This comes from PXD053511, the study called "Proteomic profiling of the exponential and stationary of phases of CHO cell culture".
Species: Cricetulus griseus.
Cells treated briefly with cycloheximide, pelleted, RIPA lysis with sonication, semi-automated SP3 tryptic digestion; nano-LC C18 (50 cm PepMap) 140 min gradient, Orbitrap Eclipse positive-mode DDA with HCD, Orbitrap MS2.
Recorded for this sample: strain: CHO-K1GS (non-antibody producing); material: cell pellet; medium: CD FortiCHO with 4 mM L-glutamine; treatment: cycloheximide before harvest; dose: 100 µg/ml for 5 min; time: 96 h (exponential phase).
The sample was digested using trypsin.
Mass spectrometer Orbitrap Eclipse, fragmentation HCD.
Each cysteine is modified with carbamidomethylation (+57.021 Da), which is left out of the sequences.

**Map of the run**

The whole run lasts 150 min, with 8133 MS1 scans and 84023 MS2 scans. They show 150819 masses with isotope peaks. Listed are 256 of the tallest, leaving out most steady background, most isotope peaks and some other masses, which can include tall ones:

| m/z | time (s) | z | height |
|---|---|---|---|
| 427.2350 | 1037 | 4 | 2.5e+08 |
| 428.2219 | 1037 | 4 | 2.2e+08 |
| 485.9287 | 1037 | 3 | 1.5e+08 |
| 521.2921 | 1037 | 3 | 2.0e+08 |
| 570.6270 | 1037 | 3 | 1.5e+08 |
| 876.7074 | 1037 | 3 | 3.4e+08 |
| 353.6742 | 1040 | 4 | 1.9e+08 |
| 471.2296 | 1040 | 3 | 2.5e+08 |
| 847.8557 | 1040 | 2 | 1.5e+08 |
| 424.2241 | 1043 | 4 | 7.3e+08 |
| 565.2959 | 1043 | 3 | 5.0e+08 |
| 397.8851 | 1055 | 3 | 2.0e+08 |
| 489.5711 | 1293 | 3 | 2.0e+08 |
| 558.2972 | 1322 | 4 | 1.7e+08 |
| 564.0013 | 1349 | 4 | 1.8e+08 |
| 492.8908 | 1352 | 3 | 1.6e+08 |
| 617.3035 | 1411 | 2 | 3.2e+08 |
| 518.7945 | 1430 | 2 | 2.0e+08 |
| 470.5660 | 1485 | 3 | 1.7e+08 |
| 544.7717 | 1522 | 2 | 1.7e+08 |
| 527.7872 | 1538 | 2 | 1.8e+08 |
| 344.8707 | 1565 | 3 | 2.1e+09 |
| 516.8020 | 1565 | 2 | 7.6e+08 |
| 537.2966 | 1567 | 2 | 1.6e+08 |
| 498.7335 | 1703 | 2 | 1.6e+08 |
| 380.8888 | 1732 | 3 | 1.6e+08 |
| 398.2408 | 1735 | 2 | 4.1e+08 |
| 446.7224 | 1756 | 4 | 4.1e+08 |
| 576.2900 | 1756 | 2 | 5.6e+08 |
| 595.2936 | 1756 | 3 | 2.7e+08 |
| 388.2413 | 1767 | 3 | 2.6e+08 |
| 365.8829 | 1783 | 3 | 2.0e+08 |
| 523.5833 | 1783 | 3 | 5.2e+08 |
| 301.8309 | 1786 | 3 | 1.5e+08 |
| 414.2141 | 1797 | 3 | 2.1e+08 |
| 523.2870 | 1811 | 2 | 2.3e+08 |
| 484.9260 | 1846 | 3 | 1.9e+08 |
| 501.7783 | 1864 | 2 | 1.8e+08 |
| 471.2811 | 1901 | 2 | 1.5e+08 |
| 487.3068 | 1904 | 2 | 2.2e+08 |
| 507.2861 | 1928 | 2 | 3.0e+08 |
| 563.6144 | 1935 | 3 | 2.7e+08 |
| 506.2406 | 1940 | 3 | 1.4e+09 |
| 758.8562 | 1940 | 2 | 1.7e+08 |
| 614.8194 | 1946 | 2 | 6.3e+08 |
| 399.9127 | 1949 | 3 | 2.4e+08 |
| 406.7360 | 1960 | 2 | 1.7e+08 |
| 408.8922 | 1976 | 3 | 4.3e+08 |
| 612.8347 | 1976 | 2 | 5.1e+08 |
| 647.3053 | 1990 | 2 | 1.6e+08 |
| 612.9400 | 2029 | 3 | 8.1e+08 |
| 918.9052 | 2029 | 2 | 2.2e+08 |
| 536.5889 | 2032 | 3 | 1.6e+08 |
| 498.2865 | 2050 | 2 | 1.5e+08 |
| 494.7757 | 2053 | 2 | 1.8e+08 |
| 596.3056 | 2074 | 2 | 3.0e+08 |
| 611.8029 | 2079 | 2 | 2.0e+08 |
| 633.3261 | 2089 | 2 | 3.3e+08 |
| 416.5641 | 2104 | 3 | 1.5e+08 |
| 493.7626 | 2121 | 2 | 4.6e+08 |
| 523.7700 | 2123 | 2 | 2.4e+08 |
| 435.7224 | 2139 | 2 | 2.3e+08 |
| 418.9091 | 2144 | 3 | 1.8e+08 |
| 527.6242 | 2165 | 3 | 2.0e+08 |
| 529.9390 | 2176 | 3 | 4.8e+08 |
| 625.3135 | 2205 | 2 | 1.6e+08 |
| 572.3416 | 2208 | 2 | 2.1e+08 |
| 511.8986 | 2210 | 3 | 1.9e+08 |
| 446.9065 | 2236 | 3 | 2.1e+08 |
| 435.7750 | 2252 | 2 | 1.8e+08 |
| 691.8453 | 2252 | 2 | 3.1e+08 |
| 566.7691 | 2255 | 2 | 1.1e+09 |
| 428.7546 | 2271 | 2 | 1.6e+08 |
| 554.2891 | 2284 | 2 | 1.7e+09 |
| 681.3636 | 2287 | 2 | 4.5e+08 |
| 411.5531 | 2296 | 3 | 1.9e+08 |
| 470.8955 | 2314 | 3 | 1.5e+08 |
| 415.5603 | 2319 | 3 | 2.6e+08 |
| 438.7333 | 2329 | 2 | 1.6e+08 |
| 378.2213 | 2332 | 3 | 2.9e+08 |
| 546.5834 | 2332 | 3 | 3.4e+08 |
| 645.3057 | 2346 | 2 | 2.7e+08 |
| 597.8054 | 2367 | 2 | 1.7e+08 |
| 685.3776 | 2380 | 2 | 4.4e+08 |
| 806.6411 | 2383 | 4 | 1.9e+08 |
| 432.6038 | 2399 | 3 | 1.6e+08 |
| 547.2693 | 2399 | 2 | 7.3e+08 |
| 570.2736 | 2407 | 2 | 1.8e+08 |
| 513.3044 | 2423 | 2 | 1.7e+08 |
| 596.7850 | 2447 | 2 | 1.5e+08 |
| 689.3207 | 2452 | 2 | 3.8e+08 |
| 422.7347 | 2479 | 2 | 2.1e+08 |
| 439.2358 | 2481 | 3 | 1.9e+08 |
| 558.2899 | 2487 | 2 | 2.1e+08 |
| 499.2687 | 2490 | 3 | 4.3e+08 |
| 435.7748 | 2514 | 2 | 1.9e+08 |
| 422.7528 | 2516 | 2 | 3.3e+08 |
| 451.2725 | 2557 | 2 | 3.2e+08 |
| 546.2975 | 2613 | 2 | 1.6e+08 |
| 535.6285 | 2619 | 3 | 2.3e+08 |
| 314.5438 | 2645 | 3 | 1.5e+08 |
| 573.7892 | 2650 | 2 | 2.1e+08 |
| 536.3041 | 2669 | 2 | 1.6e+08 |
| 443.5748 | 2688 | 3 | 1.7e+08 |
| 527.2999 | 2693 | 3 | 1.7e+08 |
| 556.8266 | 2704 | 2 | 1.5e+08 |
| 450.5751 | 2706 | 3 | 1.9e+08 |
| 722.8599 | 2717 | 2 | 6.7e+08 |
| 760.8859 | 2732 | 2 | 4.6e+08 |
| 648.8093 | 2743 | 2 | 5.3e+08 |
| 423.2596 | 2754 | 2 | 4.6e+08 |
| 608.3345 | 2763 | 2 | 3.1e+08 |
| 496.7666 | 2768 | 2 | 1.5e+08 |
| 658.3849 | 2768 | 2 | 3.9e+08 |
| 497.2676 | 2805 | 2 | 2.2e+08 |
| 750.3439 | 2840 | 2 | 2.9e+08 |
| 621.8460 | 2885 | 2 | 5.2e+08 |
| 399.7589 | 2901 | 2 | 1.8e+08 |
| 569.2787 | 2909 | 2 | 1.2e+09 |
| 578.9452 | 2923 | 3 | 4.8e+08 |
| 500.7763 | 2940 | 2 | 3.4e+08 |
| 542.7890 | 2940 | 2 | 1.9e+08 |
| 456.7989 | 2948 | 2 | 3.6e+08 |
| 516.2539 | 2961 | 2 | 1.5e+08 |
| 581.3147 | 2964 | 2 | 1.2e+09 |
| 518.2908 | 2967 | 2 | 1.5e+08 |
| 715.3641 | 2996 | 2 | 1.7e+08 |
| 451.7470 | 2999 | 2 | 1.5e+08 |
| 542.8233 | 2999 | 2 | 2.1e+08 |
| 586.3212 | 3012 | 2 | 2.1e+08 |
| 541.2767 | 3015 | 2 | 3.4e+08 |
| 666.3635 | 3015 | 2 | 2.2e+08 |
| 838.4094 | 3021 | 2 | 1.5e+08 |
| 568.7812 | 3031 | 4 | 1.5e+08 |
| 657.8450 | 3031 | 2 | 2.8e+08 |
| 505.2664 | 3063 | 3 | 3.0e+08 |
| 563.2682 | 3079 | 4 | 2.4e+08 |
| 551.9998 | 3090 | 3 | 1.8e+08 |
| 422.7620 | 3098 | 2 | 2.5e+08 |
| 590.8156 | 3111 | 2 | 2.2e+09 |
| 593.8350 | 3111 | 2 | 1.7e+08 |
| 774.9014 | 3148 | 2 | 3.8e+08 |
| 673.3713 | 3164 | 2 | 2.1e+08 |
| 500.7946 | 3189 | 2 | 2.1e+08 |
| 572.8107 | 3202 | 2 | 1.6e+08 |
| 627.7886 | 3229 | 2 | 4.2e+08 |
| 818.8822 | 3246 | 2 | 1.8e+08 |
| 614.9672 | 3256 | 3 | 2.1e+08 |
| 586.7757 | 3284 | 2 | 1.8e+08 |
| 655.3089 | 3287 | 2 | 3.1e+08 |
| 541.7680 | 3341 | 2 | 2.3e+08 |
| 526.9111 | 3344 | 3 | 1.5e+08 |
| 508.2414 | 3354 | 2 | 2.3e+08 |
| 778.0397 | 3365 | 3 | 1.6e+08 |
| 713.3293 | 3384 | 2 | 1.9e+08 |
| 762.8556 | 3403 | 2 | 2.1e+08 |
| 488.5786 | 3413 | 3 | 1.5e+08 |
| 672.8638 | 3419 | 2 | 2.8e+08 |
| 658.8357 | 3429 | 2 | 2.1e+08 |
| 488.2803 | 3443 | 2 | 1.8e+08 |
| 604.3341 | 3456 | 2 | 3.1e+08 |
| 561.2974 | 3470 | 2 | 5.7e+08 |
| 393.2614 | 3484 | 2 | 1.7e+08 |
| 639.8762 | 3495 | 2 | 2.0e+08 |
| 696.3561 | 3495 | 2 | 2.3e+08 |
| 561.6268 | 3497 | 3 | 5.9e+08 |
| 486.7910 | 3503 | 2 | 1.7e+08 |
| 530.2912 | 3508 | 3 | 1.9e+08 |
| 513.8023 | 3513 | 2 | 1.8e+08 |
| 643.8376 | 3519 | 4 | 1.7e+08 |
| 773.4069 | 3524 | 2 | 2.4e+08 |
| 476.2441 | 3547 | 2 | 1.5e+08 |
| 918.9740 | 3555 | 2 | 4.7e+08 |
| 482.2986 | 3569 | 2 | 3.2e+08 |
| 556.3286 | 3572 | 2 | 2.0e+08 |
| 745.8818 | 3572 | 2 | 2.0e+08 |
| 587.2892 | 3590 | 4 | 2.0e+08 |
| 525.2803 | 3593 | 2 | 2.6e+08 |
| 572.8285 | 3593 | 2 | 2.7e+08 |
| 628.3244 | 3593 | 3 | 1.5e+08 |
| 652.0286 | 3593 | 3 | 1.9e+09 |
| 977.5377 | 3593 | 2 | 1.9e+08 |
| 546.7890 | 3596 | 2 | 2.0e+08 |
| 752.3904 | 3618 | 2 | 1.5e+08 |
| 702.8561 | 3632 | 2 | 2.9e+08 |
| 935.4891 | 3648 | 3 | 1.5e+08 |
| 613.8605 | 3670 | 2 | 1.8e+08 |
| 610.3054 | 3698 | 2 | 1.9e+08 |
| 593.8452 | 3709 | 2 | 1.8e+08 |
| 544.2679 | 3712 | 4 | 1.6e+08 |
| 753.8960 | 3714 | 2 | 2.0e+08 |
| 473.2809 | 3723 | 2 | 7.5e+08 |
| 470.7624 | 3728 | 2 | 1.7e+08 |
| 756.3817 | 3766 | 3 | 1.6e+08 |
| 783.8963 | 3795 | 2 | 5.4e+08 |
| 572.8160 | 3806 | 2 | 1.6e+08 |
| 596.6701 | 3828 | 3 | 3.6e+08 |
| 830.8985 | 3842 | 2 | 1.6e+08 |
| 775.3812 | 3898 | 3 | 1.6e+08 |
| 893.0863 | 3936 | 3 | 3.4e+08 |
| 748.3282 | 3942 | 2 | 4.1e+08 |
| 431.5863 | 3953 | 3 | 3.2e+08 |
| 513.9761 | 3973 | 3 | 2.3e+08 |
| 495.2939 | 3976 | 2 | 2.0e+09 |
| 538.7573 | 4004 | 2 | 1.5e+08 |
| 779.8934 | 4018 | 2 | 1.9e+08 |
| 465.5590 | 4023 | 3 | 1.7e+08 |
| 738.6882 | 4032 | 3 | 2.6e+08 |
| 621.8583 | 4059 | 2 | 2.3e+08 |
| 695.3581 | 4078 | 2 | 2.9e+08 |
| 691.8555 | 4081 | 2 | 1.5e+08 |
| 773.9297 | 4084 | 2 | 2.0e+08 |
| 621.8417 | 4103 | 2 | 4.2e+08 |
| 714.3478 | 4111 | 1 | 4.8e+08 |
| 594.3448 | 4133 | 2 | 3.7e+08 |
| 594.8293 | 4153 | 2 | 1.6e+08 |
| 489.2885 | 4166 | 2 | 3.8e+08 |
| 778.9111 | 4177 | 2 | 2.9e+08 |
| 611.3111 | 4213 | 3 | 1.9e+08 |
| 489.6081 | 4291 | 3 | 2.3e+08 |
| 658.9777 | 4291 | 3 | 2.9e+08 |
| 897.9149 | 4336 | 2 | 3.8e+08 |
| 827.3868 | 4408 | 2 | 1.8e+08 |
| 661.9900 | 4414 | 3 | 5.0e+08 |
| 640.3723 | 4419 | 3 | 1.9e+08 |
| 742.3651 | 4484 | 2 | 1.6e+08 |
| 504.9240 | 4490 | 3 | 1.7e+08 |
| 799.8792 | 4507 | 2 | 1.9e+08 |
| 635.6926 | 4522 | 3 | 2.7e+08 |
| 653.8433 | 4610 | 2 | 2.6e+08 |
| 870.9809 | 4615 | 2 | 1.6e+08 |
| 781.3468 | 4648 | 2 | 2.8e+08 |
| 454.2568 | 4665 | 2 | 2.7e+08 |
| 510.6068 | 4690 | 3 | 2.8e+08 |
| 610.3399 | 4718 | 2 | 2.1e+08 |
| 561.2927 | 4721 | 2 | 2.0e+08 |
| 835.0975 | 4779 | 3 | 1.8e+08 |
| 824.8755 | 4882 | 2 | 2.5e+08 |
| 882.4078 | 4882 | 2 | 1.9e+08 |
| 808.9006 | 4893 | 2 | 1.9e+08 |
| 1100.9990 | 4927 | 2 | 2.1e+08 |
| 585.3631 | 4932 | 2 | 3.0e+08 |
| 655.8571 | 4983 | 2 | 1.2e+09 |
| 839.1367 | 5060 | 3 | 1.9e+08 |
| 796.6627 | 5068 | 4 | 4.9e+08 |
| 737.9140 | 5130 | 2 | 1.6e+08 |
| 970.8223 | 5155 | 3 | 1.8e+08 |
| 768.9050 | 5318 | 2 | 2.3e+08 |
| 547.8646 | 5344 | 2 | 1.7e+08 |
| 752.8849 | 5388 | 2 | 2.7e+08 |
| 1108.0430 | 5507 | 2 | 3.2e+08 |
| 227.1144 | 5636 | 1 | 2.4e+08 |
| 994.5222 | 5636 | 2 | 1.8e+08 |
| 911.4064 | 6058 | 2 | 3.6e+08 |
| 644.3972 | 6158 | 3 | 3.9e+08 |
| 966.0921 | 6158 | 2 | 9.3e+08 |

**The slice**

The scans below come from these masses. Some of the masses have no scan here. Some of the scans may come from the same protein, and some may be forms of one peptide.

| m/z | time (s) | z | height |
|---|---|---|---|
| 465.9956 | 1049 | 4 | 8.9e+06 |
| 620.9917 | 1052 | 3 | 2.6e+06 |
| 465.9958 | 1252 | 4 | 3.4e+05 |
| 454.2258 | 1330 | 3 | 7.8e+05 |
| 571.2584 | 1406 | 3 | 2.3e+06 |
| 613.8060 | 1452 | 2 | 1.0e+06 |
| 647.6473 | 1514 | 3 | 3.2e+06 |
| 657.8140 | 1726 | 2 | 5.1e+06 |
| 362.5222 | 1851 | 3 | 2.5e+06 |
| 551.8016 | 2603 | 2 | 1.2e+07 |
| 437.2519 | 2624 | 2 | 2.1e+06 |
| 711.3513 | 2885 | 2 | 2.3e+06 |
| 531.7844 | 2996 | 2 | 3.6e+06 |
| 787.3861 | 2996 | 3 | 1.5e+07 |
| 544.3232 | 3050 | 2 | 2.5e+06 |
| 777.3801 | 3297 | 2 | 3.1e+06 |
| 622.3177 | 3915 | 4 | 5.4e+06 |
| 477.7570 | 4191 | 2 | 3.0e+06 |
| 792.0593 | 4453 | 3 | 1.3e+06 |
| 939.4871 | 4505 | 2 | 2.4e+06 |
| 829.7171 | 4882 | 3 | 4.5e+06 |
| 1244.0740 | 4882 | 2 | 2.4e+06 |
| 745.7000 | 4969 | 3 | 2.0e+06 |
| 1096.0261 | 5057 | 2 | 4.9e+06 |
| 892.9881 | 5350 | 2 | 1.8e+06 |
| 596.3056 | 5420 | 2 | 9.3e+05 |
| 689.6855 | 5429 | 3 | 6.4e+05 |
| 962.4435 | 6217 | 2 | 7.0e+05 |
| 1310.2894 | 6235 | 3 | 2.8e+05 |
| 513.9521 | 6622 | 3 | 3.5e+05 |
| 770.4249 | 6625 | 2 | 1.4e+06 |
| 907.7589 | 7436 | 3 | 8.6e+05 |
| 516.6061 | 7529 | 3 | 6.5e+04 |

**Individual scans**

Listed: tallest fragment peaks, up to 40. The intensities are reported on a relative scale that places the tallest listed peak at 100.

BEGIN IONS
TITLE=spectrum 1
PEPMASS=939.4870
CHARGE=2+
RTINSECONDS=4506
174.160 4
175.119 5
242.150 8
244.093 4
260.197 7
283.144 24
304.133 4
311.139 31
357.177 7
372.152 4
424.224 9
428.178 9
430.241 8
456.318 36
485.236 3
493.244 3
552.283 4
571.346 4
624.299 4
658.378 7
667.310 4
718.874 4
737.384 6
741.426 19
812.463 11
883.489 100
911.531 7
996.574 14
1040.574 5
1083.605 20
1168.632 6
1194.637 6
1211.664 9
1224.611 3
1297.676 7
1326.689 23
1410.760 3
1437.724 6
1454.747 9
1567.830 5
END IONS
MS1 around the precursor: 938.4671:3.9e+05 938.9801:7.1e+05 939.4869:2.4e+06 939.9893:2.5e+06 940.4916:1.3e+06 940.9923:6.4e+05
Annotated peaks:
LQ internal: 242.150
QD internal: 244.093
y2: 260.197
a2: 283.144
b2: 311.139
LQD internal: 357.177
QDQ internal: 372.152
b3: 424.224
PQSD internal: 428.178
y4: 456.318
LQDQ internal: 485.236
b4: 552.283
y5: 571.346
PQSDPV internal: 624.299
y6: 658.378
b5: 667.310
y13-H2O(2+): 718.874
y8: 883.489
y9: 996.574
y10: 1083.605
y11-NH3: 1194.637
y11: 1211.664
y12: 1326.689
y13-NH3: 1437.724
y13: 1454.747
y14: 1567.830
Likeliest peptide: FYLQDQSLPQSDPVLK
ID confidence: confident

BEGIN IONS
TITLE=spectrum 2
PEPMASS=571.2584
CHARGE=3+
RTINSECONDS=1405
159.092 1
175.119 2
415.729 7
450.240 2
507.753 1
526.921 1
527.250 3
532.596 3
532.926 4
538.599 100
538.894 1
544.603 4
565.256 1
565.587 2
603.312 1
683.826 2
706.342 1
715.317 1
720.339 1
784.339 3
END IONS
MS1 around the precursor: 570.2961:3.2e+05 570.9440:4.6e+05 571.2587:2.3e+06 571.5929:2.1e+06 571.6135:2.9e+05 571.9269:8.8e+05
Annotated peaks:
W immonium: 159.092
y1: 175.119
y7(2+): 415.729
y8-H3PO4(2+): 450.240
y9-H3PO4(2+): 507.753
precursor-H3PO4(3+): 538.599
precursor-H2O(3+): 565.256
precursor-NH3(3+): 565.587
y5: 603.312
b5: 715.317
b12-H3PO4(2+): 720.339
b6-H3PO4: 784.339
Likeliest peptide: WQREDS(+79.97)AREEVAR
ID confidence: fairly confident

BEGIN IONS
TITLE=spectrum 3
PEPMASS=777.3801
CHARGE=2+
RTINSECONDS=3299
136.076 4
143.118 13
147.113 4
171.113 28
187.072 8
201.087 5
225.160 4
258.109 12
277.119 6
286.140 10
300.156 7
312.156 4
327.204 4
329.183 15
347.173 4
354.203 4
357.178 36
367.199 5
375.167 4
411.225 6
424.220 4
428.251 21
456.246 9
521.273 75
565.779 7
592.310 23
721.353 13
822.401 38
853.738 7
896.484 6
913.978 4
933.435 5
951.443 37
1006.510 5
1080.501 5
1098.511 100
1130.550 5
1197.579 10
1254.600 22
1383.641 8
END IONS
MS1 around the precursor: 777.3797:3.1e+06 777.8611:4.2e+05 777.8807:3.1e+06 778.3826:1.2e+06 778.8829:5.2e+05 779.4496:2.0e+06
Annotated peaks:
Y immonium: 136.076
a2: 143.118
y1: 147.113
b2: 171.113
EG internal: 187.072
AE internal: 201.087
AEG internal: 258.109
FE internal: 277.119
EGV internal: 286.140
b3: 300.156
a4: 329.183
b4: 357.178
y3: 367.199
PGGY internal: 375.167
y4: 424.220
a5: 428.251
b5: 456.246
y5: 521.273
y6: 592.310
y7: 721.353
y8: 822.401
y9-H2O: 933.435
y9: 951.443
y10-H2O: 1080.501
y10: 1098.511
y11: 1197.579
y12: 1254.600
y13: 1383.641
Likeliest peptide: VAEGVFETEAPGGYK
ID confidence: confident

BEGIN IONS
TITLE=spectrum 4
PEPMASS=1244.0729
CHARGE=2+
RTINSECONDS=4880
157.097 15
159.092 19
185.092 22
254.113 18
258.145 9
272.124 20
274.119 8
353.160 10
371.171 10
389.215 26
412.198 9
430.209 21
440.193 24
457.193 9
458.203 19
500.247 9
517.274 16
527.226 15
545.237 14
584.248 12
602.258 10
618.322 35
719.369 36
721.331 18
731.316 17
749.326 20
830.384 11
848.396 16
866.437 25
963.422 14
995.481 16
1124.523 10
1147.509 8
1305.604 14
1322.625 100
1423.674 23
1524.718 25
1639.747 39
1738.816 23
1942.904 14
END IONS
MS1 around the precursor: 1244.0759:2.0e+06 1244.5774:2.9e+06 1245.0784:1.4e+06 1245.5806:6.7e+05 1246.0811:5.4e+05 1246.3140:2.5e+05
Annotated peaks:
a2: 157.097
W immonium: 159.092
b2: 185.092
b3-H2O: 254.113
y2-NH3: 258.145
b3: 272.124
SW internal: 274.119
PSW-H2O internal: 353.160
PSW internal: 371.171
y3: 389.215
a4: 430.209
b4-H2O: 440.193
PTEE internal: 457.193
b4: 458.203
y4-NH3: 500.247
y4: 517.274
b5-H2O: 527.226
b5: 545.237
b6-H2O: 584.248
b6: 602.258
y5: 618.322
y6: 719.369
a7: 721.331
b7-H2O: 731.316
b7: 749.326
b8-H2O: 830.384
b8: 848.396
y7: 866.437
b9: 963.422
y8: 995.481
y9: 1124.523
b11-H2O: 1147.509
y11-NH3: 1305.604
y11: 1322.625
y12: 1423.674
y13: 1524.718
y14: 1639.747
y15: 1738.816
y17: 1942.904
Likeliest peptide: SPSWSGFVDTTPTEEFTTQNQK
ID confidence: confident

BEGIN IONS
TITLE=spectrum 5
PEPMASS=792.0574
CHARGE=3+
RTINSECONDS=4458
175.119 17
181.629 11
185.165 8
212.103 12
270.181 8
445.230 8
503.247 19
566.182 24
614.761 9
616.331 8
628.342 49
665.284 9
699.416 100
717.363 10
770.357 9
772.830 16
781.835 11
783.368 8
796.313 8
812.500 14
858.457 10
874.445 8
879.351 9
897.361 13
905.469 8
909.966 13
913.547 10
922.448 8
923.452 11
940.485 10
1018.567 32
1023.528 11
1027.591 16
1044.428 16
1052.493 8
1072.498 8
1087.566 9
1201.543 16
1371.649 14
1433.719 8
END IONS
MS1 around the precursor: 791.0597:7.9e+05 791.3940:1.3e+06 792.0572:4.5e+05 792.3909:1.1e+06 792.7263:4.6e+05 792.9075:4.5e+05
Annotated peaks:
y1: 175.119
b4(2+): 212.103
b11-H2O(2+): 614.761
b12-H2O(2+): 665.284
y6: 699.416
b14-H2O(2+): 772.830
b14(2+): 781.835
b7: 796.313
y7: 812.500
b8-H2O: 879.351
b8: 897.361
y8: 913.547
y9: 1027.591
b9: 1044.428
Likeliest peptide: HLDGEDETFTTTNTIPSNLLR
ID confidence: fairly confident

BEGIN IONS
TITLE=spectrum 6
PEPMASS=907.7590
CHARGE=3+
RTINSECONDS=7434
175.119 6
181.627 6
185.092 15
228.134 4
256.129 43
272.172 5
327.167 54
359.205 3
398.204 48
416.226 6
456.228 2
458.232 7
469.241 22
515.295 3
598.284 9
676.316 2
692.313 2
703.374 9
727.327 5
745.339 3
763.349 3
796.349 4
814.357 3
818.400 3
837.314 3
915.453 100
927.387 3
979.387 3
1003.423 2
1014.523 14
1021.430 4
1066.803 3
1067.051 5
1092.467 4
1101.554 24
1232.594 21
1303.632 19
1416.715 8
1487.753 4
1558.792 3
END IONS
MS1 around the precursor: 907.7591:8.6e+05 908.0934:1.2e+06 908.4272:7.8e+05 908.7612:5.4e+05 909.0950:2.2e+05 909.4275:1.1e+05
Annotated peaks:
y1: 175.119
b2: 185.092
a3: 228.134
b3: 256.129
y2: 272.172
b4: 327.167
y3: 359.205
b5: 398.204
y4: 416.226
y9(2+): 458.232
b6: 469.241
y5: 515.295
b7: 598.284
y7: 703.374
b8: 727.327
b9-H2O: 796.349
b9: 814.357
y8: 818.400
y9: 915.453
b10-H2O: 927.387
y10: 1014.523
y11: 1101.554
y12: 1232.594
y13: 1303.632
y14: 1416.715
y15: 1487.753
y16: 1558.792
Likeliest peptide: (+42.01)-AAAAAAEESMSMAALAMSVPDSTVGSPR
ID confidence: confident

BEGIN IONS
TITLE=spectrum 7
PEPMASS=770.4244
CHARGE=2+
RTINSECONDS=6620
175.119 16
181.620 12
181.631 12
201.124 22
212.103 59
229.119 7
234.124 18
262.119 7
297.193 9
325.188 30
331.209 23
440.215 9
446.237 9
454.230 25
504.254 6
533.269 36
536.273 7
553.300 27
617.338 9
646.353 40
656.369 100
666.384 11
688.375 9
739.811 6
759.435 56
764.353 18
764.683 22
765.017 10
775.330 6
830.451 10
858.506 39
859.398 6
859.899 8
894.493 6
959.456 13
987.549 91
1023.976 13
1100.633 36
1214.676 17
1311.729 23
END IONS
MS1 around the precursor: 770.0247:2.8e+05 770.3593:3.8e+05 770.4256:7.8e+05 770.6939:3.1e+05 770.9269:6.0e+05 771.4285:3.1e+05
Annotated peaks:
y1: 175.119
a2: 201.124
PN internal: 212.103
b2: 229.119
LPN internal: 325.188
y3: 331.209
b4: 440.215
y4: 446.237
PNIE internal: 454.230
y5: 533.269
b5-NH3: 536.273
b5: 553.300
y6: 646.353
y12(2+): 656.369
PNIEVL internal: 666.384
y7: 759.435
y8: 858.506
b8: 894.493
y9: 987.549
y10: 1100.633
y11: 1214.676
y12: 1311.729
Likeliest peptide: DLPNIEVLLSDGVR
ID confidence: confident

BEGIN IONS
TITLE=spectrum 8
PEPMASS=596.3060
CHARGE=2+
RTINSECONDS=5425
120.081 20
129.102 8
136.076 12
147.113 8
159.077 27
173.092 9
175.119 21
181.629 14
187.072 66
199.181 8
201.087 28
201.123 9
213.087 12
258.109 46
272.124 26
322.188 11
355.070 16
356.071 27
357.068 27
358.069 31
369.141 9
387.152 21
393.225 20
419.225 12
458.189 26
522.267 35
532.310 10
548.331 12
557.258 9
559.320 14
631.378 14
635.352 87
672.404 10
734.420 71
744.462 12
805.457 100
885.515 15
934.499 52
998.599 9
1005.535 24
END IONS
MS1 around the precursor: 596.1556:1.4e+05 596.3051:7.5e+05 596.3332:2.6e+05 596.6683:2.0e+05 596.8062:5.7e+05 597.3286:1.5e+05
Annotated peaks:
F immonium: 120.081
a2: 159.077
AE-CO internal: 173.092
y1: 175.119
b2: 187.072
AE internal: 201.087
b3: 258.109
AAE internal: 272.124
y2: 322.188
b4-H2O: 369.141
b4: 387.152
y3: 393.225
b5: 458.189
y4: 522.267
b6: 557.258
y5: 635.352
y6: 734.420
y7: 805.457
y8: 934.499
y9: 1005.535
Likeliest peptide: DAAEAVLEAFR
ID confidence: confident

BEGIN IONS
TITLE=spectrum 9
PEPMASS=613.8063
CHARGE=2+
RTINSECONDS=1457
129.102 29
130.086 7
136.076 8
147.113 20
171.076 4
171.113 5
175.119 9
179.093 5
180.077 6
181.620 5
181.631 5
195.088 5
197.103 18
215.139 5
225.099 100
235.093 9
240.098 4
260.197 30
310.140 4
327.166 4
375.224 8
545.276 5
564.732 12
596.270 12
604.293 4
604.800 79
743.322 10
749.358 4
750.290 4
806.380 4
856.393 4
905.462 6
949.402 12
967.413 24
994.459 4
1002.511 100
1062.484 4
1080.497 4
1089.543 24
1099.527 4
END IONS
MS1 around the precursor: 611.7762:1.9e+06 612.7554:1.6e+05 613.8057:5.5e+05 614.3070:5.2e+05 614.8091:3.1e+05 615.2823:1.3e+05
Annotated peaks:
y1-H2O: 129.102
y1-NH3: 130.086
y1: 147.113
a2: 197.103
b2: 225.099
y2: 260.197
y3: 375.224
y10(2+): 545.276
precursor-H2O(2+): 604.800
y8: 905.462
b9-H2O: 949.402
b9: 967.413
y9: 1002.511
b10-H2O: 1062.484
b10: 1080.497
y10: 1089.543
Likeliest peptide: HSPSENSLDLK
ID confidence: confident

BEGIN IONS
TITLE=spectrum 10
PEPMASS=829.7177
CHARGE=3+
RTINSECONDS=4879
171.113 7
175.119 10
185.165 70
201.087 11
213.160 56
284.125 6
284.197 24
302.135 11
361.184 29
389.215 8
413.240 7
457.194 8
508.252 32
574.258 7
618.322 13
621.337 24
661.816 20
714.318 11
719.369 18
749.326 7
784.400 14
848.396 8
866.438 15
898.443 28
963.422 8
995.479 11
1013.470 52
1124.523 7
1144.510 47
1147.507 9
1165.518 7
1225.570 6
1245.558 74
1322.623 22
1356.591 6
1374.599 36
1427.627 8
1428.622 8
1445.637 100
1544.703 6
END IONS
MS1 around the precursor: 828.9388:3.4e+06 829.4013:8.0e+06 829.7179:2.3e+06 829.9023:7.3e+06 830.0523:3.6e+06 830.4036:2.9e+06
The same neutral mass as scan 4, at another charge and at about the same time. Recurring here: that scan's b9, y3, y5, y6, y7, y8, y9 and y11.
Annotated peaks:
y3: 389.215
y5: 618.322
y11(2+): 661.816
y6: 719.369
b7: 749.326
b8: 848.396
y7: 866.438
b9: 963.422
y8: 995.479
y9: 1124.523
b11-H2O: 1147.507
b11: 1165.518
y10: 1225.570
y11: 1322.623
Likeliest peptide: SPSWSGFVDTTPTEEFTTQNQK
ID confidence: confident
Looks chimeric with: IVAETMDNYLFGER/2 at m/z 829.40, with y1 175.119, b2 213.160, b3 284.197, y3 361.184, b4 413.240, y4 508.252, y5 621.337, y6 784.400, y7 898.443, y8 1013.470, y9 1144.510, y10 1245.558, y11 1374.599, y12 1445.637, y13 1544.703

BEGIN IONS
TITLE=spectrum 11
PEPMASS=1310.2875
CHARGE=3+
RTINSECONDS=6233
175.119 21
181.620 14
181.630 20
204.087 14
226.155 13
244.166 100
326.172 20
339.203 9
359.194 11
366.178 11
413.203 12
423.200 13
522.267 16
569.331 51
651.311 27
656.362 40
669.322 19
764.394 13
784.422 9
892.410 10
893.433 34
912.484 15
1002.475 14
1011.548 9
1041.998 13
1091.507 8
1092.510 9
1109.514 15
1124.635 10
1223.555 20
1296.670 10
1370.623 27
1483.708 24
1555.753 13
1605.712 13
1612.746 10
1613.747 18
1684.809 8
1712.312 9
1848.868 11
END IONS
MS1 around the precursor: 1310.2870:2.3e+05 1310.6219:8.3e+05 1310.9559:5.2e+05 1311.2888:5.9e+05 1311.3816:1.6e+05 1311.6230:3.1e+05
Annotated peaks:
y2-H2O: 226.155
y2: 244.166
PLD internal: 326.172
y3: 359.194
b3: 366.178
SPLD internal: 413.203
b4: 423.200
b5: 522.267
y5: 569.331
b6: 651.311
y6: 656.362
b7: 764.394
y7: 784.422
b16(2+): 892.410
b8: 893.433
y8: 912.484
y9: 1011.548
b10-H2O: 1091.507
b10-H2O M+1: 1092.510
b10: 1109.514
y10: 1124.635
b11: 1223.555
y12: 1296.670
b12: 1370.623
b13: 1483.708
y15: 1555.753
b14: 1612.746
b14 M+1: 1613.747
y16: 1684.809
Likeliest peptide: DIHGVELESENFIENGANIYEGDSGDLVQQSPLDPK
ID confidence: confident

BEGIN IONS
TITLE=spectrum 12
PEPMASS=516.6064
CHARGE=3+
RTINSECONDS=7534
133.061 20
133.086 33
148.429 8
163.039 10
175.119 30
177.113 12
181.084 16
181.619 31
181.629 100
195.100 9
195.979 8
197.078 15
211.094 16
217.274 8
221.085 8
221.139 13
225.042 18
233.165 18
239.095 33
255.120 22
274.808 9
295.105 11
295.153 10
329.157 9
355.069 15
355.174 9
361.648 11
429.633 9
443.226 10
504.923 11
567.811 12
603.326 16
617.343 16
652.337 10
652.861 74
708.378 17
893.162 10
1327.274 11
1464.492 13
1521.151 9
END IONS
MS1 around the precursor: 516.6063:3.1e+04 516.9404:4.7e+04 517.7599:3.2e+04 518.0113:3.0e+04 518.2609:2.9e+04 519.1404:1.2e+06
Annotated peaks: nothing assigned
Likeliest peptide: not identified

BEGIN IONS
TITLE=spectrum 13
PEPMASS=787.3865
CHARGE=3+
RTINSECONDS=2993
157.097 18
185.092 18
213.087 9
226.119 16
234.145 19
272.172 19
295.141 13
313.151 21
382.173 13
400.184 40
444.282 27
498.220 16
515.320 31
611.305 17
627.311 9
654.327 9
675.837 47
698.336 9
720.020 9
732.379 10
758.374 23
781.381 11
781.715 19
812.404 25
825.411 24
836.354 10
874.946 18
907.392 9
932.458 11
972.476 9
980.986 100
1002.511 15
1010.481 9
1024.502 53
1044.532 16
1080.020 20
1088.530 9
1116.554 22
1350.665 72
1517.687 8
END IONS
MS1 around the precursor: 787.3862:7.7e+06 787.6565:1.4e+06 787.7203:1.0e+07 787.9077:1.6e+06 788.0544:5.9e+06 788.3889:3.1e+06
Annotated peaks:
a2: 157.097
b2: 185.092
PD internal: 213.087
PQ internal: 226.119
y2: 234.145
b3-H2O: 295.141
b3: 313.151
b4-H2O: 382.173
b4: 400.184
y4: 444.282
PDVGE internal: 498.220
y5: 515.320
PDVGEI internal: 611.305
y12(2+): 627.311
y13(2+): 675.837
y14(2+): 732.379
y22(3+): 758.374
precursor-H2O(3+): 781.381
precursor-NH3(3+): 781.715
y16(2+): 825.411
y17(2+): 874.946
y18(2+): 932.458
y19-NH3(2+): 972.476
y19(2+): 980.986
y10: 1002.511
b10: 1010.481
y20(2+): 1024.502
y21-NH3(2+): 1080.020
y21(2+): 1088.530
y11: 1116.554
y13: 1350.665
Likeliest peptide: SPQSPDVGEIPHNSGVEDAPISK
ID confidence: confident

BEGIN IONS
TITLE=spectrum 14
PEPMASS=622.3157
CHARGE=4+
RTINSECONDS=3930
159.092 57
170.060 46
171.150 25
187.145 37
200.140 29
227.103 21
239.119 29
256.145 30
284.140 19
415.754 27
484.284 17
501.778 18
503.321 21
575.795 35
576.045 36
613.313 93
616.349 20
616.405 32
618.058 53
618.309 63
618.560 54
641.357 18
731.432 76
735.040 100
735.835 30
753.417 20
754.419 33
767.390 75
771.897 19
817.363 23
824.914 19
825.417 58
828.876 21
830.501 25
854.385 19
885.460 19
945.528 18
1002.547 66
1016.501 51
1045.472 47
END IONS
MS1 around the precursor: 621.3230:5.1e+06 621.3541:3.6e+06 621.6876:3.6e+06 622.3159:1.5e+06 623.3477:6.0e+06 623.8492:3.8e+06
Annotated peaks:
W immonium: 159.092
PE internal: 227.103
a2: 256.145
b2: 284.140
y7(2+): 415.754
y9(2+): 501.778
y4: 503.321
y21(4+): 575.795
y21(4+) M+1: 576.045
y5: 616.405
precursor-NH3(4+): 618.058
precursor-NH3(4+) M+1: 618.309
precursor-NH3(4+) M+2: 618.560
y6: 731.432
y20(3+): 735.040
y21(3+): 767.390
b15(2+): 828.876
y7: 830.501
y8: 945.528
y9: 1002.547
Likeliest peptide: WPPEDETSKTEALGDVDLDLKK
ID confidence: fairly confident

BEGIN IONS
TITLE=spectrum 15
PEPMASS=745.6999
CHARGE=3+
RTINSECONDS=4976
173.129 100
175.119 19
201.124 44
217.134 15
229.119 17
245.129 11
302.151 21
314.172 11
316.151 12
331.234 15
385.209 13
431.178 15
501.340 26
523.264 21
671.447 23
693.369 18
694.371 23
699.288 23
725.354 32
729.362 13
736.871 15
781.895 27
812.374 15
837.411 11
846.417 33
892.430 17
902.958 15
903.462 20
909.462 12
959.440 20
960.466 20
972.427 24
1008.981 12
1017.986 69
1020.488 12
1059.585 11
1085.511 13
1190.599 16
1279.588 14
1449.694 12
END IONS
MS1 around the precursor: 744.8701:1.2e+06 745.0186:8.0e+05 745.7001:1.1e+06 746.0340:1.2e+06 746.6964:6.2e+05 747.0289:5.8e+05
Annotated peaks:
a2: 173.129
b2: 201.124
LD internal: 229.119
b3: 316.151
b4: 431.178
y14(2+): 725.354
y15(2+): 781.895
y16-H2O(2+): 837.411
y16(2+): 846.417
y17(2+): 902.958
y17(2+) M+1: 903.462
y18(2+): 960.466
y9: 972.427
y19-H2O(2+): 1008.981
y19(2+): 1017.986
y10: 1085.511
y12: 1279.588
y14: 1449.694
Likeliest peptide: SLDDLEIGLGHLSSSSFNSEK
ID confidence: fairly confident

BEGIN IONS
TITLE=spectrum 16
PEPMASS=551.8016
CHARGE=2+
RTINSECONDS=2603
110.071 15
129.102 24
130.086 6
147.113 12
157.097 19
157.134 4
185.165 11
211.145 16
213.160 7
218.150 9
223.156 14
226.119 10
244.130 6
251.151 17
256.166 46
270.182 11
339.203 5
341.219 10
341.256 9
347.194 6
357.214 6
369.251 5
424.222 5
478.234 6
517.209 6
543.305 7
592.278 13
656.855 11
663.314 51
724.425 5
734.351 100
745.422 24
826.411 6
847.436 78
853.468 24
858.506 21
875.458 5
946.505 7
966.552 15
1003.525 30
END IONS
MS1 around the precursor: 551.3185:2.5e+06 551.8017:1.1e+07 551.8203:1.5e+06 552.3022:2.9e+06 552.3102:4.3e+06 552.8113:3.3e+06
Annotated peaks:
a2: 129.102
y1-NH3: 130.086
y1: 147.113
b2: 157.097
VL-CO internal: 185.165
VL internal: 213.160
y2: 218.150
b3: 256.166
GVL internal: 270.182
GVLA internal: 341.219
a4: 341.256
y3: 347.194
b4: 369.251
y8(2+): 424.222
y4: 478.234
y5: 592.278
y6: 663.314
y7: 734.351
y8: 847.436
y9: 946.505
y10: 1003.525
Likeliest peptide: VGVLAANMEAK
ID confidence: confident

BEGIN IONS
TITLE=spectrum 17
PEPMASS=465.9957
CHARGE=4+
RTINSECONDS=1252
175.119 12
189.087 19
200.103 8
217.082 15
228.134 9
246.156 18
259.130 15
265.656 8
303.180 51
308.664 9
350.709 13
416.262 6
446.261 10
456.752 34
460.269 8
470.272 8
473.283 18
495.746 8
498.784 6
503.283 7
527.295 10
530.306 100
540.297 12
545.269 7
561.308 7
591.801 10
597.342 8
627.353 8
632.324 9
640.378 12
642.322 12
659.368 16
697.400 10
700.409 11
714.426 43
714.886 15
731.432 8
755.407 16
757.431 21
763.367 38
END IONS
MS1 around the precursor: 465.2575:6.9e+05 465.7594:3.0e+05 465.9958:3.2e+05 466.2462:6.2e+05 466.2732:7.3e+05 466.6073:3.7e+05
Annotated peaks:
y1: 175.119
a2: 189.087
b2: 217.082
y2: 246.156
y5: 545.269
y10(2+): 561.308
y12(2+): 659.368
y13-NH3(2+): 714.886
y7: 755.407
Likeliest peptide: SEAQQPVHTKPLSPDAR
ID confidence: fairly confident

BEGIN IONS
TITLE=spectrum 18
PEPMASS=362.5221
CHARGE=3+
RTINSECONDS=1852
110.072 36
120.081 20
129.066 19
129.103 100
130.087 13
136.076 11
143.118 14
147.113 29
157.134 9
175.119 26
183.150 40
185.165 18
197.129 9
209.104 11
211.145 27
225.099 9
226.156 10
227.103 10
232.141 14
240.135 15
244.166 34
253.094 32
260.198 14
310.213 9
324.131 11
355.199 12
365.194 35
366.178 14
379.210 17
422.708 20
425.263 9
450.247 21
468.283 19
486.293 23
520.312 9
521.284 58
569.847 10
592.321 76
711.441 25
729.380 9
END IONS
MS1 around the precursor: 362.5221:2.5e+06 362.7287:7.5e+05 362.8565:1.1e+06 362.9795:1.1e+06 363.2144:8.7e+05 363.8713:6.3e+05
Annotated peaks:
H immonium: 110.072
F immonium: 120.081
b2: 129.066
y1: 175.119
y2: 232.141
DHA internal: 324.131
y7(2+): 365.194
IDH internal: 366.178
y3: 379.210
y8(2+): 422.708
y4: 450.247
y5: 521.284
y6: 592.321
y7: 729.380
Likeliest peptide: GAIDHAAAFGR
ID confidence: confident

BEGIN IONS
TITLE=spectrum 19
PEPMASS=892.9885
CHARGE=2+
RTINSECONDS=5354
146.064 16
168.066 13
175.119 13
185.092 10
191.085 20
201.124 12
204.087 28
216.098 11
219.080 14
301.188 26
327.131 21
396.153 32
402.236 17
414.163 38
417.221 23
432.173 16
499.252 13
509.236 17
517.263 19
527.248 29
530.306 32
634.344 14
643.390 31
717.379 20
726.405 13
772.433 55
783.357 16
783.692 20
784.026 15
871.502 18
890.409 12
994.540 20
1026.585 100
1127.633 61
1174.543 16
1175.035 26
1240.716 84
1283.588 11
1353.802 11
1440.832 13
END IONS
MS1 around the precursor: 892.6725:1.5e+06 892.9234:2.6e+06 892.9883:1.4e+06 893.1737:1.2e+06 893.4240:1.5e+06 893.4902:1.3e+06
Annotated peaks:
SI internal: 201.124
SQ internal: 216.098
y3: 301.188
b3-H2O: 327.131
y4: 402.236
b4-H2O: 414.163
b4: 432.173
y5-H2O: 499.252
y5: 517.263
b5-H2O: 527.248
y7: 717.379
y10: 1026.585
y11: 1127.633
y12: 1240.716
y13: 1353.802
y14: 1440.832
Likeliest peptide: ESQSILTPLVSLDTPGK
ID confidence: confident
Looks chimeric with: MSPSTSDVTVHLESCHLDLGPEGDMVELIQNR/4 at m/z 892.42, with y1 175.119, b2 219.080, y3 417.221, y4 530.306, y5 643.390, y6 772.433, y7 871.502

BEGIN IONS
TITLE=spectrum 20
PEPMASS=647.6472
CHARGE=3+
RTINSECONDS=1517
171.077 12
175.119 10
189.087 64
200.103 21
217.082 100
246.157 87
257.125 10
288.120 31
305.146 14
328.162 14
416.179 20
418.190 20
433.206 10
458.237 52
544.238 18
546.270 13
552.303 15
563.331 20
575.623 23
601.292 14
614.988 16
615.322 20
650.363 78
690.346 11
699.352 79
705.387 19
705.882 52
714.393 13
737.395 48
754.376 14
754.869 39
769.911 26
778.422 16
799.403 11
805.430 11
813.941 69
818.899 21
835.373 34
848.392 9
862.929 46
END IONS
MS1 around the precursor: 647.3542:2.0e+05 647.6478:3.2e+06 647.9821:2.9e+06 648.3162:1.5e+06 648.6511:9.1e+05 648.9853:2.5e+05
Against scan 17, this peptide measures about 79.97 Da heavier. The peaks in common include that scan's b2, y1 and y2. Shifted by that mass, divided by the ion's charge: scan 17's y7 to 835.373, y10(2+) to 601.292, y12(2+) to 699.352.
Annotated peaks:
y1: 175.119
a2: 189.087
AQ internal: 200.103
b2: 217.082
y2: 246.157
QQ internal: 257.125
b3: 288.120
AQQ internal: 328.162
b4: 416.179
y7(2+): 418.190
y4: 458.237
b5: 544.238
y10-H3PO4(2+): 552.303
PVHTK internal: 563.331
y15(3+): 575.623
y10(2+): 601.292
precursor-H3PO4(3+): 614.988
precursor-H3PO4(3+) M+1: 615.322
y12-H3PO4(2+): 650.363
y12-H2O(2+): 690.346
y12(2+): 699.352
y13-H3PO4(2+): 714.393
y7-H3PO4: 737.395
y13-H2O(2+): 754.376
y13-NH3(2+): 754.869
y14-H3PO4(2+): 778.422
b15-H3PO4(2+): 799.403
y15-H3PO4(2+): 813.941
y14-NH3(2+): 818.899
y7: 835.373
b15(2+): 848.392
y15(2+): 862.929
Likeliest peptide: SEAQQPVHTKPLS(+79.97)PDAR
ID confidence: confident

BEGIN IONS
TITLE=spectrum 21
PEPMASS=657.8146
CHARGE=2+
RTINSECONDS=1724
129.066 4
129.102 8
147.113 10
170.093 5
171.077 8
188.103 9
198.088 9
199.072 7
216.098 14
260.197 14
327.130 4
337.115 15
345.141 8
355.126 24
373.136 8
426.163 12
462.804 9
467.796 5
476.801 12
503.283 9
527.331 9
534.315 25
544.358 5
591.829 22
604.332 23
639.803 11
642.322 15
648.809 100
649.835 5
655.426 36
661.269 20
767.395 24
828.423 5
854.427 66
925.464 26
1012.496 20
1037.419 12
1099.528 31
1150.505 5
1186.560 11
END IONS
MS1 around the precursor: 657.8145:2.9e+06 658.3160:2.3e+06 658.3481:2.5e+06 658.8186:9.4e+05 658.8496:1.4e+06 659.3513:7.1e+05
Annotated peaks:
y1-H2O: 129.102
y1: 147.113
a2: 188.103
b2-H2O: 198.088
b2-NH3: 199.072
b2: 216.098
y2: 260.197
TNE-H2O internal: 327.130
TNE internal: 345.141
b4-NH3: 373.136
y4: 503.283
y5: 604.332
precursor-H2O(2+): 648.809
y6: 767.395
y7: 854.427
y8: 925.464
y9: 1012.496
b10-H2O: 1037.419
y10: 1099.528
b11-H2O: 1150.505
y11: 1186.560
Likeliest peptide: QSSSASYTNELK
ID confidence: confident

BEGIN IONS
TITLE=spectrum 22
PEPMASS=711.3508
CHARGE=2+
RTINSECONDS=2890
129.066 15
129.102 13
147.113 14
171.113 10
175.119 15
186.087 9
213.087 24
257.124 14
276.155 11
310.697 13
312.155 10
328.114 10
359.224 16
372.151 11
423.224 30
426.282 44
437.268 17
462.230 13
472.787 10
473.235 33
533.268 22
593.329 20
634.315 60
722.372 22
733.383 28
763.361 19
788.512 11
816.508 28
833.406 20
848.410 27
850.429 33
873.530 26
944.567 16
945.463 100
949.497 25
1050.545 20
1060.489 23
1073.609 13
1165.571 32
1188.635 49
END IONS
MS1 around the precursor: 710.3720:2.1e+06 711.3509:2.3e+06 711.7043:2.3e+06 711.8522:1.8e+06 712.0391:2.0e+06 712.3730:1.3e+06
Annotated peaks:
b2: 129.066
y1-H2O: 129.102
y1: 147.113
b3: 257.124
y2: 276.155
b4: 372.151
y3: 423.224
y5: 593.329
y6: 722.372
y7-NH3: 833.406
y7: 850.429
y8: 949.497
y9: 1050.545
y10: 1165.571
Likeliest peptide: AGQDTVQEGIFEK
ID confidence: confident
Looks chimeric with: VAVRPPPVGAEDPDVTASAER/3 at m/z 711.70, with b2 171.113, y1 175.119, b4 426.282, y4 462.230, y5 533.268, y6 634.315, y7 733.383, b8 816.508, y8 848.410, b9 873.530, b10 944.567, y9 945.463, y10 1060.489, b11 1073.609, b12 1188.635

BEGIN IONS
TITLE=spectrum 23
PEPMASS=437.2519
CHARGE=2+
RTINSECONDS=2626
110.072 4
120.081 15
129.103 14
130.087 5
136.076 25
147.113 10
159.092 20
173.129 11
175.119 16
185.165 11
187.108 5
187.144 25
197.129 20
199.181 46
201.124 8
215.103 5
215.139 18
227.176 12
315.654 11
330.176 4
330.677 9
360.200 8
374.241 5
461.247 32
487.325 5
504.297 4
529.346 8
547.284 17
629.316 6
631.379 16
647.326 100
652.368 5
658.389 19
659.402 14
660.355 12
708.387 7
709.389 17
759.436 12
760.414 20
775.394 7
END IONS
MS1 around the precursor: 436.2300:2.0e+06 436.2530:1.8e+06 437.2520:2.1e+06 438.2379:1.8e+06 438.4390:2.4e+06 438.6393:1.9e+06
Annotated peaks:
W immonium: 159.092
y1: 175.119
a2: 199.181
b2: 227.176
y5-NH3(2+): 315.654
y3: 360.200
y4: 461.247
y5-H2O: 629.316
y5: 647.326
y6: 760.414
Likeliest peptide: ILWTQGR
ID confidence: confident

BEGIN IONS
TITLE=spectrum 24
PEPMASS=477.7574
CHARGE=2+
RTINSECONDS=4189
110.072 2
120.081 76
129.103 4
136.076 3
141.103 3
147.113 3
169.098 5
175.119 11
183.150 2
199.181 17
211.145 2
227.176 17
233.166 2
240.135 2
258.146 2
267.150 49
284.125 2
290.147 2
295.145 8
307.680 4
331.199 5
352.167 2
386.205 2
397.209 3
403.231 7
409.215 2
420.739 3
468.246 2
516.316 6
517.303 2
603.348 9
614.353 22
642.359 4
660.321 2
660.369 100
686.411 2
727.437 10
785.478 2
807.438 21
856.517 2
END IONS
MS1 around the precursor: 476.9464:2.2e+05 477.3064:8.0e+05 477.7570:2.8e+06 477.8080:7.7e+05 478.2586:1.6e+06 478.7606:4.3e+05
Annotated peaks:
F immonium: 120.081
y1: 175.119
IL-CO internal: 199.181
IL internal: 227.176
GSI-H2O internal: 240.135
GSI internal: 258.146
a2: 267.150
y2: 290.147
b2: 295.145
b3: 352.167
y3-NH3: 386.205
y3: 403.231
y4: 516.316
y5: 603.348
y6-H2O: 642.359
y6: 660.369
y7: 807.438
Likeliest peptide: FFGSILDR
ID confidence: confident

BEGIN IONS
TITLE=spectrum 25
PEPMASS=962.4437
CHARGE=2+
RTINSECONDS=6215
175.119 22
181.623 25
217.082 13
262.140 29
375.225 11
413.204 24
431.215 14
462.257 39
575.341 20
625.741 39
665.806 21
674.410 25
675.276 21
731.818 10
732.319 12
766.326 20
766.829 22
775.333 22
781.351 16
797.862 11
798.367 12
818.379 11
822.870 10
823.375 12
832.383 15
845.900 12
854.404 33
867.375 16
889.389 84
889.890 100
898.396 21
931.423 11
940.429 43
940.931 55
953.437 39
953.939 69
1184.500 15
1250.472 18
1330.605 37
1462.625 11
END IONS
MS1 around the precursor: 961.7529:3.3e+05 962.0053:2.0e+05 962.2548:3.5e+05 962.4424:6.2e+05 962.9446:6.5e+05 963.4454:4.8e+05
Annotated peaks: nothing assigned
Likeliest peptide: no peptide assigned

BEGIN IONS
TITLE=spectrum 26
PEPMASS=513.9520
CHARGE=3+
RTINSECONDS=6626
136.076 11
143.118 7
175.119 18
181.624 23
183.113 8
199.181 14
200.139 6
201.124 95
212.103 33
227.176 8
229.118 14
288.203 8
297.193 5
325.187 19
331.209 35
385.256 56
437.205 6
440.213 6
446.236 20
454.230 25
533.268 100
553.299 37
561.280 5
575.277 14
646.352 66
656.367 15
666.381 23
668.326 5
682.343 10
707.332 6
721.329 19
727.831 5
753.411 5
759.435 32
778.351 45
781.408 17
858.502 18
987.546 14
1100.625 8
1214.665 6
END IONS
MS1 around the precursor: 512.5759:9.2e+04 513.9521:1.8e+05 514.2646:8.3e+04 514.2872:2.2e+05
Same neutral mass as scan 7, at another charge and at about the same time. Shared peaks include scan 7's y5, y6, y7, y8, y9, y10, y11 and y12(2+).
Annotated peaks:
y1: 175.119
LL-CO internal: 199.181
a2: 201.124
PN internal: 212.103
LL internal: 227.176
b2: 229.118
LPN internal: 325.187
y3: 331.209
b4: 440.213
y4: 446.236
PNIE internal: 454.230
y5: 533.268
b5: 553.299
y6: 646.352
y12(2+): 656.367
PNIEVL internal: 666.381
b6: 682.343
a7: 753.411
y7: 759.435
b7: 781.408
y8: 858.502
y9: 987.546
y10: 1100.625
y11: 1214.665
Likeliest peptide: DLPNIEVLLSDGVR
ID confidence: confident

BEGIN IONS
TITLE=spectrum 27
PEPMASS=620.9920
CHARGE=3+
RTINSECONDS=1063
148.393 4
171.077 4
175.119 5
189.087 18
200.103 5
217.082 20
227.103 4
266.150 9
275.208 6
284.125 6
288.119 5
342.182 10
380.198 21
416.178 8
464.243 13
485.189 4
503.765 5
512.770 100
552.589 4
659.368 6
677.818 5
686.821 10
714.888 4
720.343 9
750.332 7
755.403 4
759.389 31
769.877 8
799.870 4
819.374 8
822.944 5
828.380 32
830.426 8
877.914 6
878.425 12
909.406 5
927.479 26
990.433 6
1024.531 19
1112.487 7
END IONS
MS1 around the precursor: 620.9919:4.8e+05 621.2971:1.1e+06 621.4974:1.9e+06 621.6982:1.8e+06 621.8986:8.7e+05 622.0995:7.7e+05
Same neutral mass as scan 17, at another charge, but 3 min earlier. The peaks in common include that scan's b2, y1, y7 and y12(2+).
Annotated peaks:
y1: 175.119
a2: 189.087
b2: 217.082
b3: 288.119
b4: 416.178
y12(2+): 659.368
y13-NH3(2+): 714.888
y7: 755.403
y15(2+): 822.944
Likeliest peptide: SEAQQPVHTKPLSPDAR
ID confidence: fairly confident

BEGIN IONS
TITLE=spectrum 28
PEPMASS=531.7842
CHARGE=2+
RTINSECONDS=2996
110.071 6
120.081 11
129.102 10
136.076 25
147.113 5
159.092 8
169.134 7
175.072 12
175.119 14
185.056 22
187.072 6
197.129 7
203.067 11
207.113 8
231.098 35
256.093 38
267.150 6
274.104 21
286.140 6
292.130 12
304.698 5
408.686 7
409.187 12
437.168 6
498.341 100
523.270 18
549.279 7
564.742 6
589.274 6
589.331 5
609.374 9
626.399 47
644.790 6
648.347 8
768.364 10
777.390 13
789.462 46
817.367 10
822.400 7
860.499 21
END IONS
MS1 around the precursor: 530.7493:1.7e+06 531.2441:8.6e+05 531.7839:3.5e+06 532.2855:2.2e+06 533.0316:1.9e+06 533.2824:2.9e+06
Annotated peaks:
Y immonium: 136.076
a2: 175.072
y1: 175.119
b2-H2O: 185.056
b2: 203.067
b3-H2O: 256.093
b3: 274.104
YQ internal: 292.130
b4: 437.168
y4: 498.341
precursor-NH3(2+): 523.270
y5-NH3: 609.374
y5: 626.399
y6: 789.462
y7: 860.499
Likeliest peptide: DSAYQPILR
ID confidence: confident

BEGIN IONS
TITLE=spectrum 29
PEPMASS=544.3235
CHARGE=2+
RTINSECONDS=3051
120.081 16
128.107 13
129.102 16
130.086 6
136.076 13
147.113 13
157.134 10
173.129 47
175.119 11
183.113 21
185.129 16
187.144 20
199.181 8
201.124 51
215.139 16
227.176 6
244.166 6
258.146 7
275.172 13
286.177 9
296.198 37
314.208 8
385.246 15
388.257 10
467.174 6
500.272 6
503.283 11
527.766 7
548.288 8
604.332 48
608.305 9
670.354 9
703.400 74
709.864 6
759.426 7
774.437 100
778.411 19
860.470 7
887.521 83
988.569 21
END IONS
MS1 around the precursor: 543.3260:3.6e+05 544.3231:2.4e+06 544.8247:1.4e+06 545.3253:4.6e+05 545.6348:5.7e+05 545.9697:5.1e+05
Annotated peaks:
y1-H2O: 129.102
y1-NH3: 130.086
y1: 147.113
LA-CO internal: 157.134
a2: 173.129
b2-H2O: 183.113
LA internal: 185.129
TL-CO internal: 187.144
b2: 201.124
TL internal: 215.139
y2-NH3: 258.146
y2: 275.172
TLA internal: 286.177
b3-H2O: 296.198
b3: 314.208
b4: 385.246
y3: 388.257
y4: 503.283
y5: 604.332
y6: 703.400
y7: 774.437
y8: 887.521
y9: 988.569
Likeliest peptide: VTLAVTDIQK
ID confidence: confident

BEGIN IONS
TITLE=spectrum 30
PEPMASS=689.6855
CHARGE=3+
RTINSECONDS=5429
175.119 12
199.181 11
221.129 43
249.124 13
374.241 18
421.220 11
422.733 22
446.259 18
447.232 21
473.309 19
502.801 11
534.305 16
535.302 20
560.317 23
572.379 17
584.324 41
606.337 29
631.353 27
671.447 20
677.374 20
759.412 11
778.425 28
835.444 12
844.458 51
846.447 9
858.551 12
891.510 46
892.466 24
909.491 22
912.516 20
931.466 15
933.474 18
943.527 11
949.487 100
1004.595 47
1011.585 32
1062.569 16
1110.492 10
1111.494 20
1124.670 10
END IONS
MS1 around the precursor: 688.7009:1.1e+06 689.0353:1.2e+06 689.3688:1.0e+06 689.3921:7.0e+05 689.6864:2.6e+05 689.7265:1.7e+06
Annotated peaks:
y1: 175.119
y4: 447.232
y5: 560.317
y6: 631.353
y7: 759.412
y8: 846.447
y9: 933.474
Likeliest peptide: LGNDFMGITLASSQAISNAR as its M+1 isotope
ID confidence: fairly confident

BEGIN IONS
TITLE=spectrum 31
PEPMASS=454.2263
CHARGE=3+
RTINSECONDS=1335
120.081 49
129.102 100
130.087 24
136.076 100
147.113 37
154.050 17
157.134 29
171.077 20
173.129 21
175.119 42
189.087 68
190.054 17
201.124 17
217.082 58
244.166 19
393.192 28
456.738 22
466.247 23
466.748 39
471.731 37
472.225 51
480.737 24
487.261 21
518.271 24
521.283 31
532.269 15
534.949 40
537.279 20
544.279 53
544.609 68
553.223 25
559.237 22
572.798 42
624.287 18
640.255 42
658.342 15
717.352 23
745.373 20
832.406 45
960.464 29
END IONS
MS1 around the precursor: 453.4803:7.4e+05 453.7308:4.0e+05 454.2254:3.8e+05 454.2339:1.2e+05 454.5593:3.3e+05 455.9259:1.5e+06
Annotated peaks:
F immonium: 120.081
y1: 175.119
a2: 189.087
b2: 217.082
y8-H2O(2+): 471.731
y8-NH3(2+): 472.225
y8(2+): 480.737
y4: 521.283
y9(2+): 537.279
y10(2+): 572.798
y5: 658.342
y6: 745.373
y7: 832.406
y8: 960.464
Likeliest peptide: SEAIQSSHFQAR
ID confidence: confident
Looks chimeric with: DKEDAYSCSMR/3 at m/z 454.52, with y3 393.192, y4 553.223, b5 559.237, y5 640.255

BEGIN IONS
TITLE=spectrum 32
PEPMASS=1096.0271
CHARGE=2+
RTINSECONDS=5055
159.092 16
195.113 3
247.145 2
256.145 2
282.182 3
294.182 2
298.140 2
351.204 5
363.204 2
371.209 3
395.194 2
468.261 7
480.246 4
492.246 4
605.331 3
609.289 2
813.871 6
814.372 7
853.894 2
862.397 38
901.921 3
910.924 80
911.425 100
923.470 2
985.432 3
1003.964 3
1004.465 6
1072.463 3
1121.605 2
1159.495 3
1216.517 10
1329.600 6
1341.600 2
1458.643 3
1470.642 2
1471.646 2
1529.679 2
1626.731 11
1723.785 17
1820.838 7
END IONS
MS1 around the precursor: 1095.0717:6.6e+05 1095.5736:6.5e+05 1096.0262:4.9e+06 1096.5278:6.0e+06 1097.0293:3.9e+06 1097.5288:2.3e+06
Annotated peaks:
W immonium: 159.092
PP internal: 195.113
y2: 294.182
PAE internal: 298.140
y3: 351.204
PPPA internal: 363.204
b3: 371.209
PPAE internal: 395.194
b4: 468.261
y4: 480.246
PPPAE internal: 492.246
PPPAEL internal: 605.331
y5: 609.289
y16(2+): 813.871
y16(2+) M+1: 814.372
y17(2+): 862.397
y18-H2O(2+): 901.921
y18(2+): 910.924
y18(2+) M+1: 911.425
y9: 985.432
y19(2+): 1003.964
y19(2+) M+1: 1004.465
y10: 1072.463
y11: 1159.495
y12: 1216.517
y13: 1329.600
y14: 1458.643
y15: 1529.679
y16: 1626.731
y17: 1723.785
y18: 1820.838
Likeliest peptide: IAWPPPAELGSSGSTMEEGFK
ID confidence: confident

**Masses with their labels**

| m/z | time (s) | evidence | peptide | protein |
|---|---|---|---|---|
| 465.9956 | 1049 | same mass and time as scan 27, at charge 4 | SEAQQPVHTKPLSPDAR | Lima1 |
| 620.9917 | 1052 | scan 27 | SEAQQPVHTKPLSPDAR | Lima1 |
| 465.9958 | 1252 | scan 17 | SEAQQPVHTKPLSPDAR | Lima1 |
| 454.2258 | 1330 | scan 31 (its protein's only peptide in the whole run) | SEAIQSSHFQAR | Focad (rests on one peptide) |
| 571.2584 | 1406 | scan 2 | WQREDS(+79.97)AREEVAR | Lima1 |
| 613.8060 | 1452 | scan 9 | HSPSENSLDLK | Lima1 |
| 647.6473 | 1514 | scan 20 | SEAQQPVHTKPLS(+79.97)PDAR | Lima1 |
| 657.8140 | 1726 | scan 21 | QSSSASYTNELK | Lima1 |
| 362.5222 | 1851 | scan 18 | GAIDHAAAFGR | Glod4 |
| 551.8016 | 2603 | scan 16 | VGVLAANMEAK | Lima1 |
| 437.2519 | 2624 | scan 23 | ILWTQGR | Lima1 |
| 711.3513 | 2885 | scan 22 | AGQDTVQEGIFEK | M-phase phosphoprotein 8 (G3HDG7) |
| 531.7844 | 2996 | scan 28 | DSAYQPILR | Dnmt1 |
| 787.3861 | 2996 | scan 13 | SPQSPDVGEIPHNSGVEDAPISK | Lima1 |
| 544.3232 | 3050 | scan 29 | VTLAVTDIQK | Glod4 |
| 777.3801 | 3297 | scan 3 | VAEGVFETEAPGGYK | Glod4 |
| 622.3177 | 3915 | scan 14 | WPPEDETSKTEALGDVDLDLKK | Lima1 |
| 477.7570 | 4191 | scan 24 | FFGSILDR | Dnmt1 |
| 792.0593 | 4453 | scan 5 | HLDGEDETFTTTNTIPSNLLR | M-phase phosphoprotein 8 (G3HDG7) |
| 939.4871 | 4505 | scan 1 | FYLQDQSLPQSDPVLK | Glod4 |
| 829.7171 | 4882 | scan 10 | SPSWSGFVDTTPTEEFTTQNQK | Lima1 |
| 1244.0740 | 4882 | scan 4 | SPSWSGFVDTTPTEEFTTQNQK | Lima1 |
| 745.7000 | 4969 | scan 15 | SLDDLEIGLGHLSSSSFNSEK | Lima1 |
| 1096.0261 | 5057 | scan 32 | IAWPPPAELGSSGSTMEEGFK | Lima1 |
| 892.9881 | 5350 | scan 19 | ESQSILTPLVSLDTPGK | Glod4 |
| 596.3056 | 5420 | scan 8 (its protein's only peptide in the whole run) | DAAEAVLEAFR | Spag5 (rests on one peptide) |
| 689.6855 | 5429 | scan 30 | LGNDFMGITLASSQAISNAR as its M+1 isotope | Glod4 |
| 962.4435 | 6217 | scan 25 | unknown | - |
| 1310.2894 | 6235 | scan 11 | DIHGVELESENFIENGANIYEGDSGDLVQQSPLDPK | Lima1 |
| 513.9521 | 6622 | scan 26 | DLPNIEVLLSDGVR | Dnmt1 |
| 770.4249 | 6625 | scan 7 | DLPNIEVLLSDGVR | Dnmt1 |
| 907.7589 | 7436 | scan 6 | (+42.01)-AAAAAAEESMSMAALAMSVPDSTVGSPR | M-phase phosphoprotein 8 (G3HDG7) |
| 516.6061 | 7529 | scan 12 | unknown | - |

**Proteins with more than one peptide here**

- Scans 1, 3, 18, 19, 29 and 30: 6 peptides of Glyoxalase domain-containing protein 4 (Glod4, G3HTG9). These scans cover residues 82-101, 110-150, 191-201 and 221-237 of its 298 residues.
- Scans 2, 4, 9, 10, 11, 13, 14, 15, 16, 17, 20, 21, 23, 27 and 32: 12 peptides of LIM domain and actin binding 1 (Lima1, G3HX69). These scans cover residues 142-152, 211-217, 230-250, 281-292, 350-366, 478-511, 530-550, 556-577, 652-664 and 668-725 of its 759 residues.
- Scans 5, 6 and 22: 3 peptides of M-phase phosphoprotein 8 (I79_008513, G3HDG7). These scans cover residues 2-29, 304-316 and 554-574 of its 864 residues.
- Scans 7, 24, 26 and 28: 3 peptides of DNA (cytosine-5)-methyltransferase (Dnmt1, A0A9J7FUZ5). These scans cover residues 1398-1406, 1434-1447 and 1561-1568 of its 1613 residues.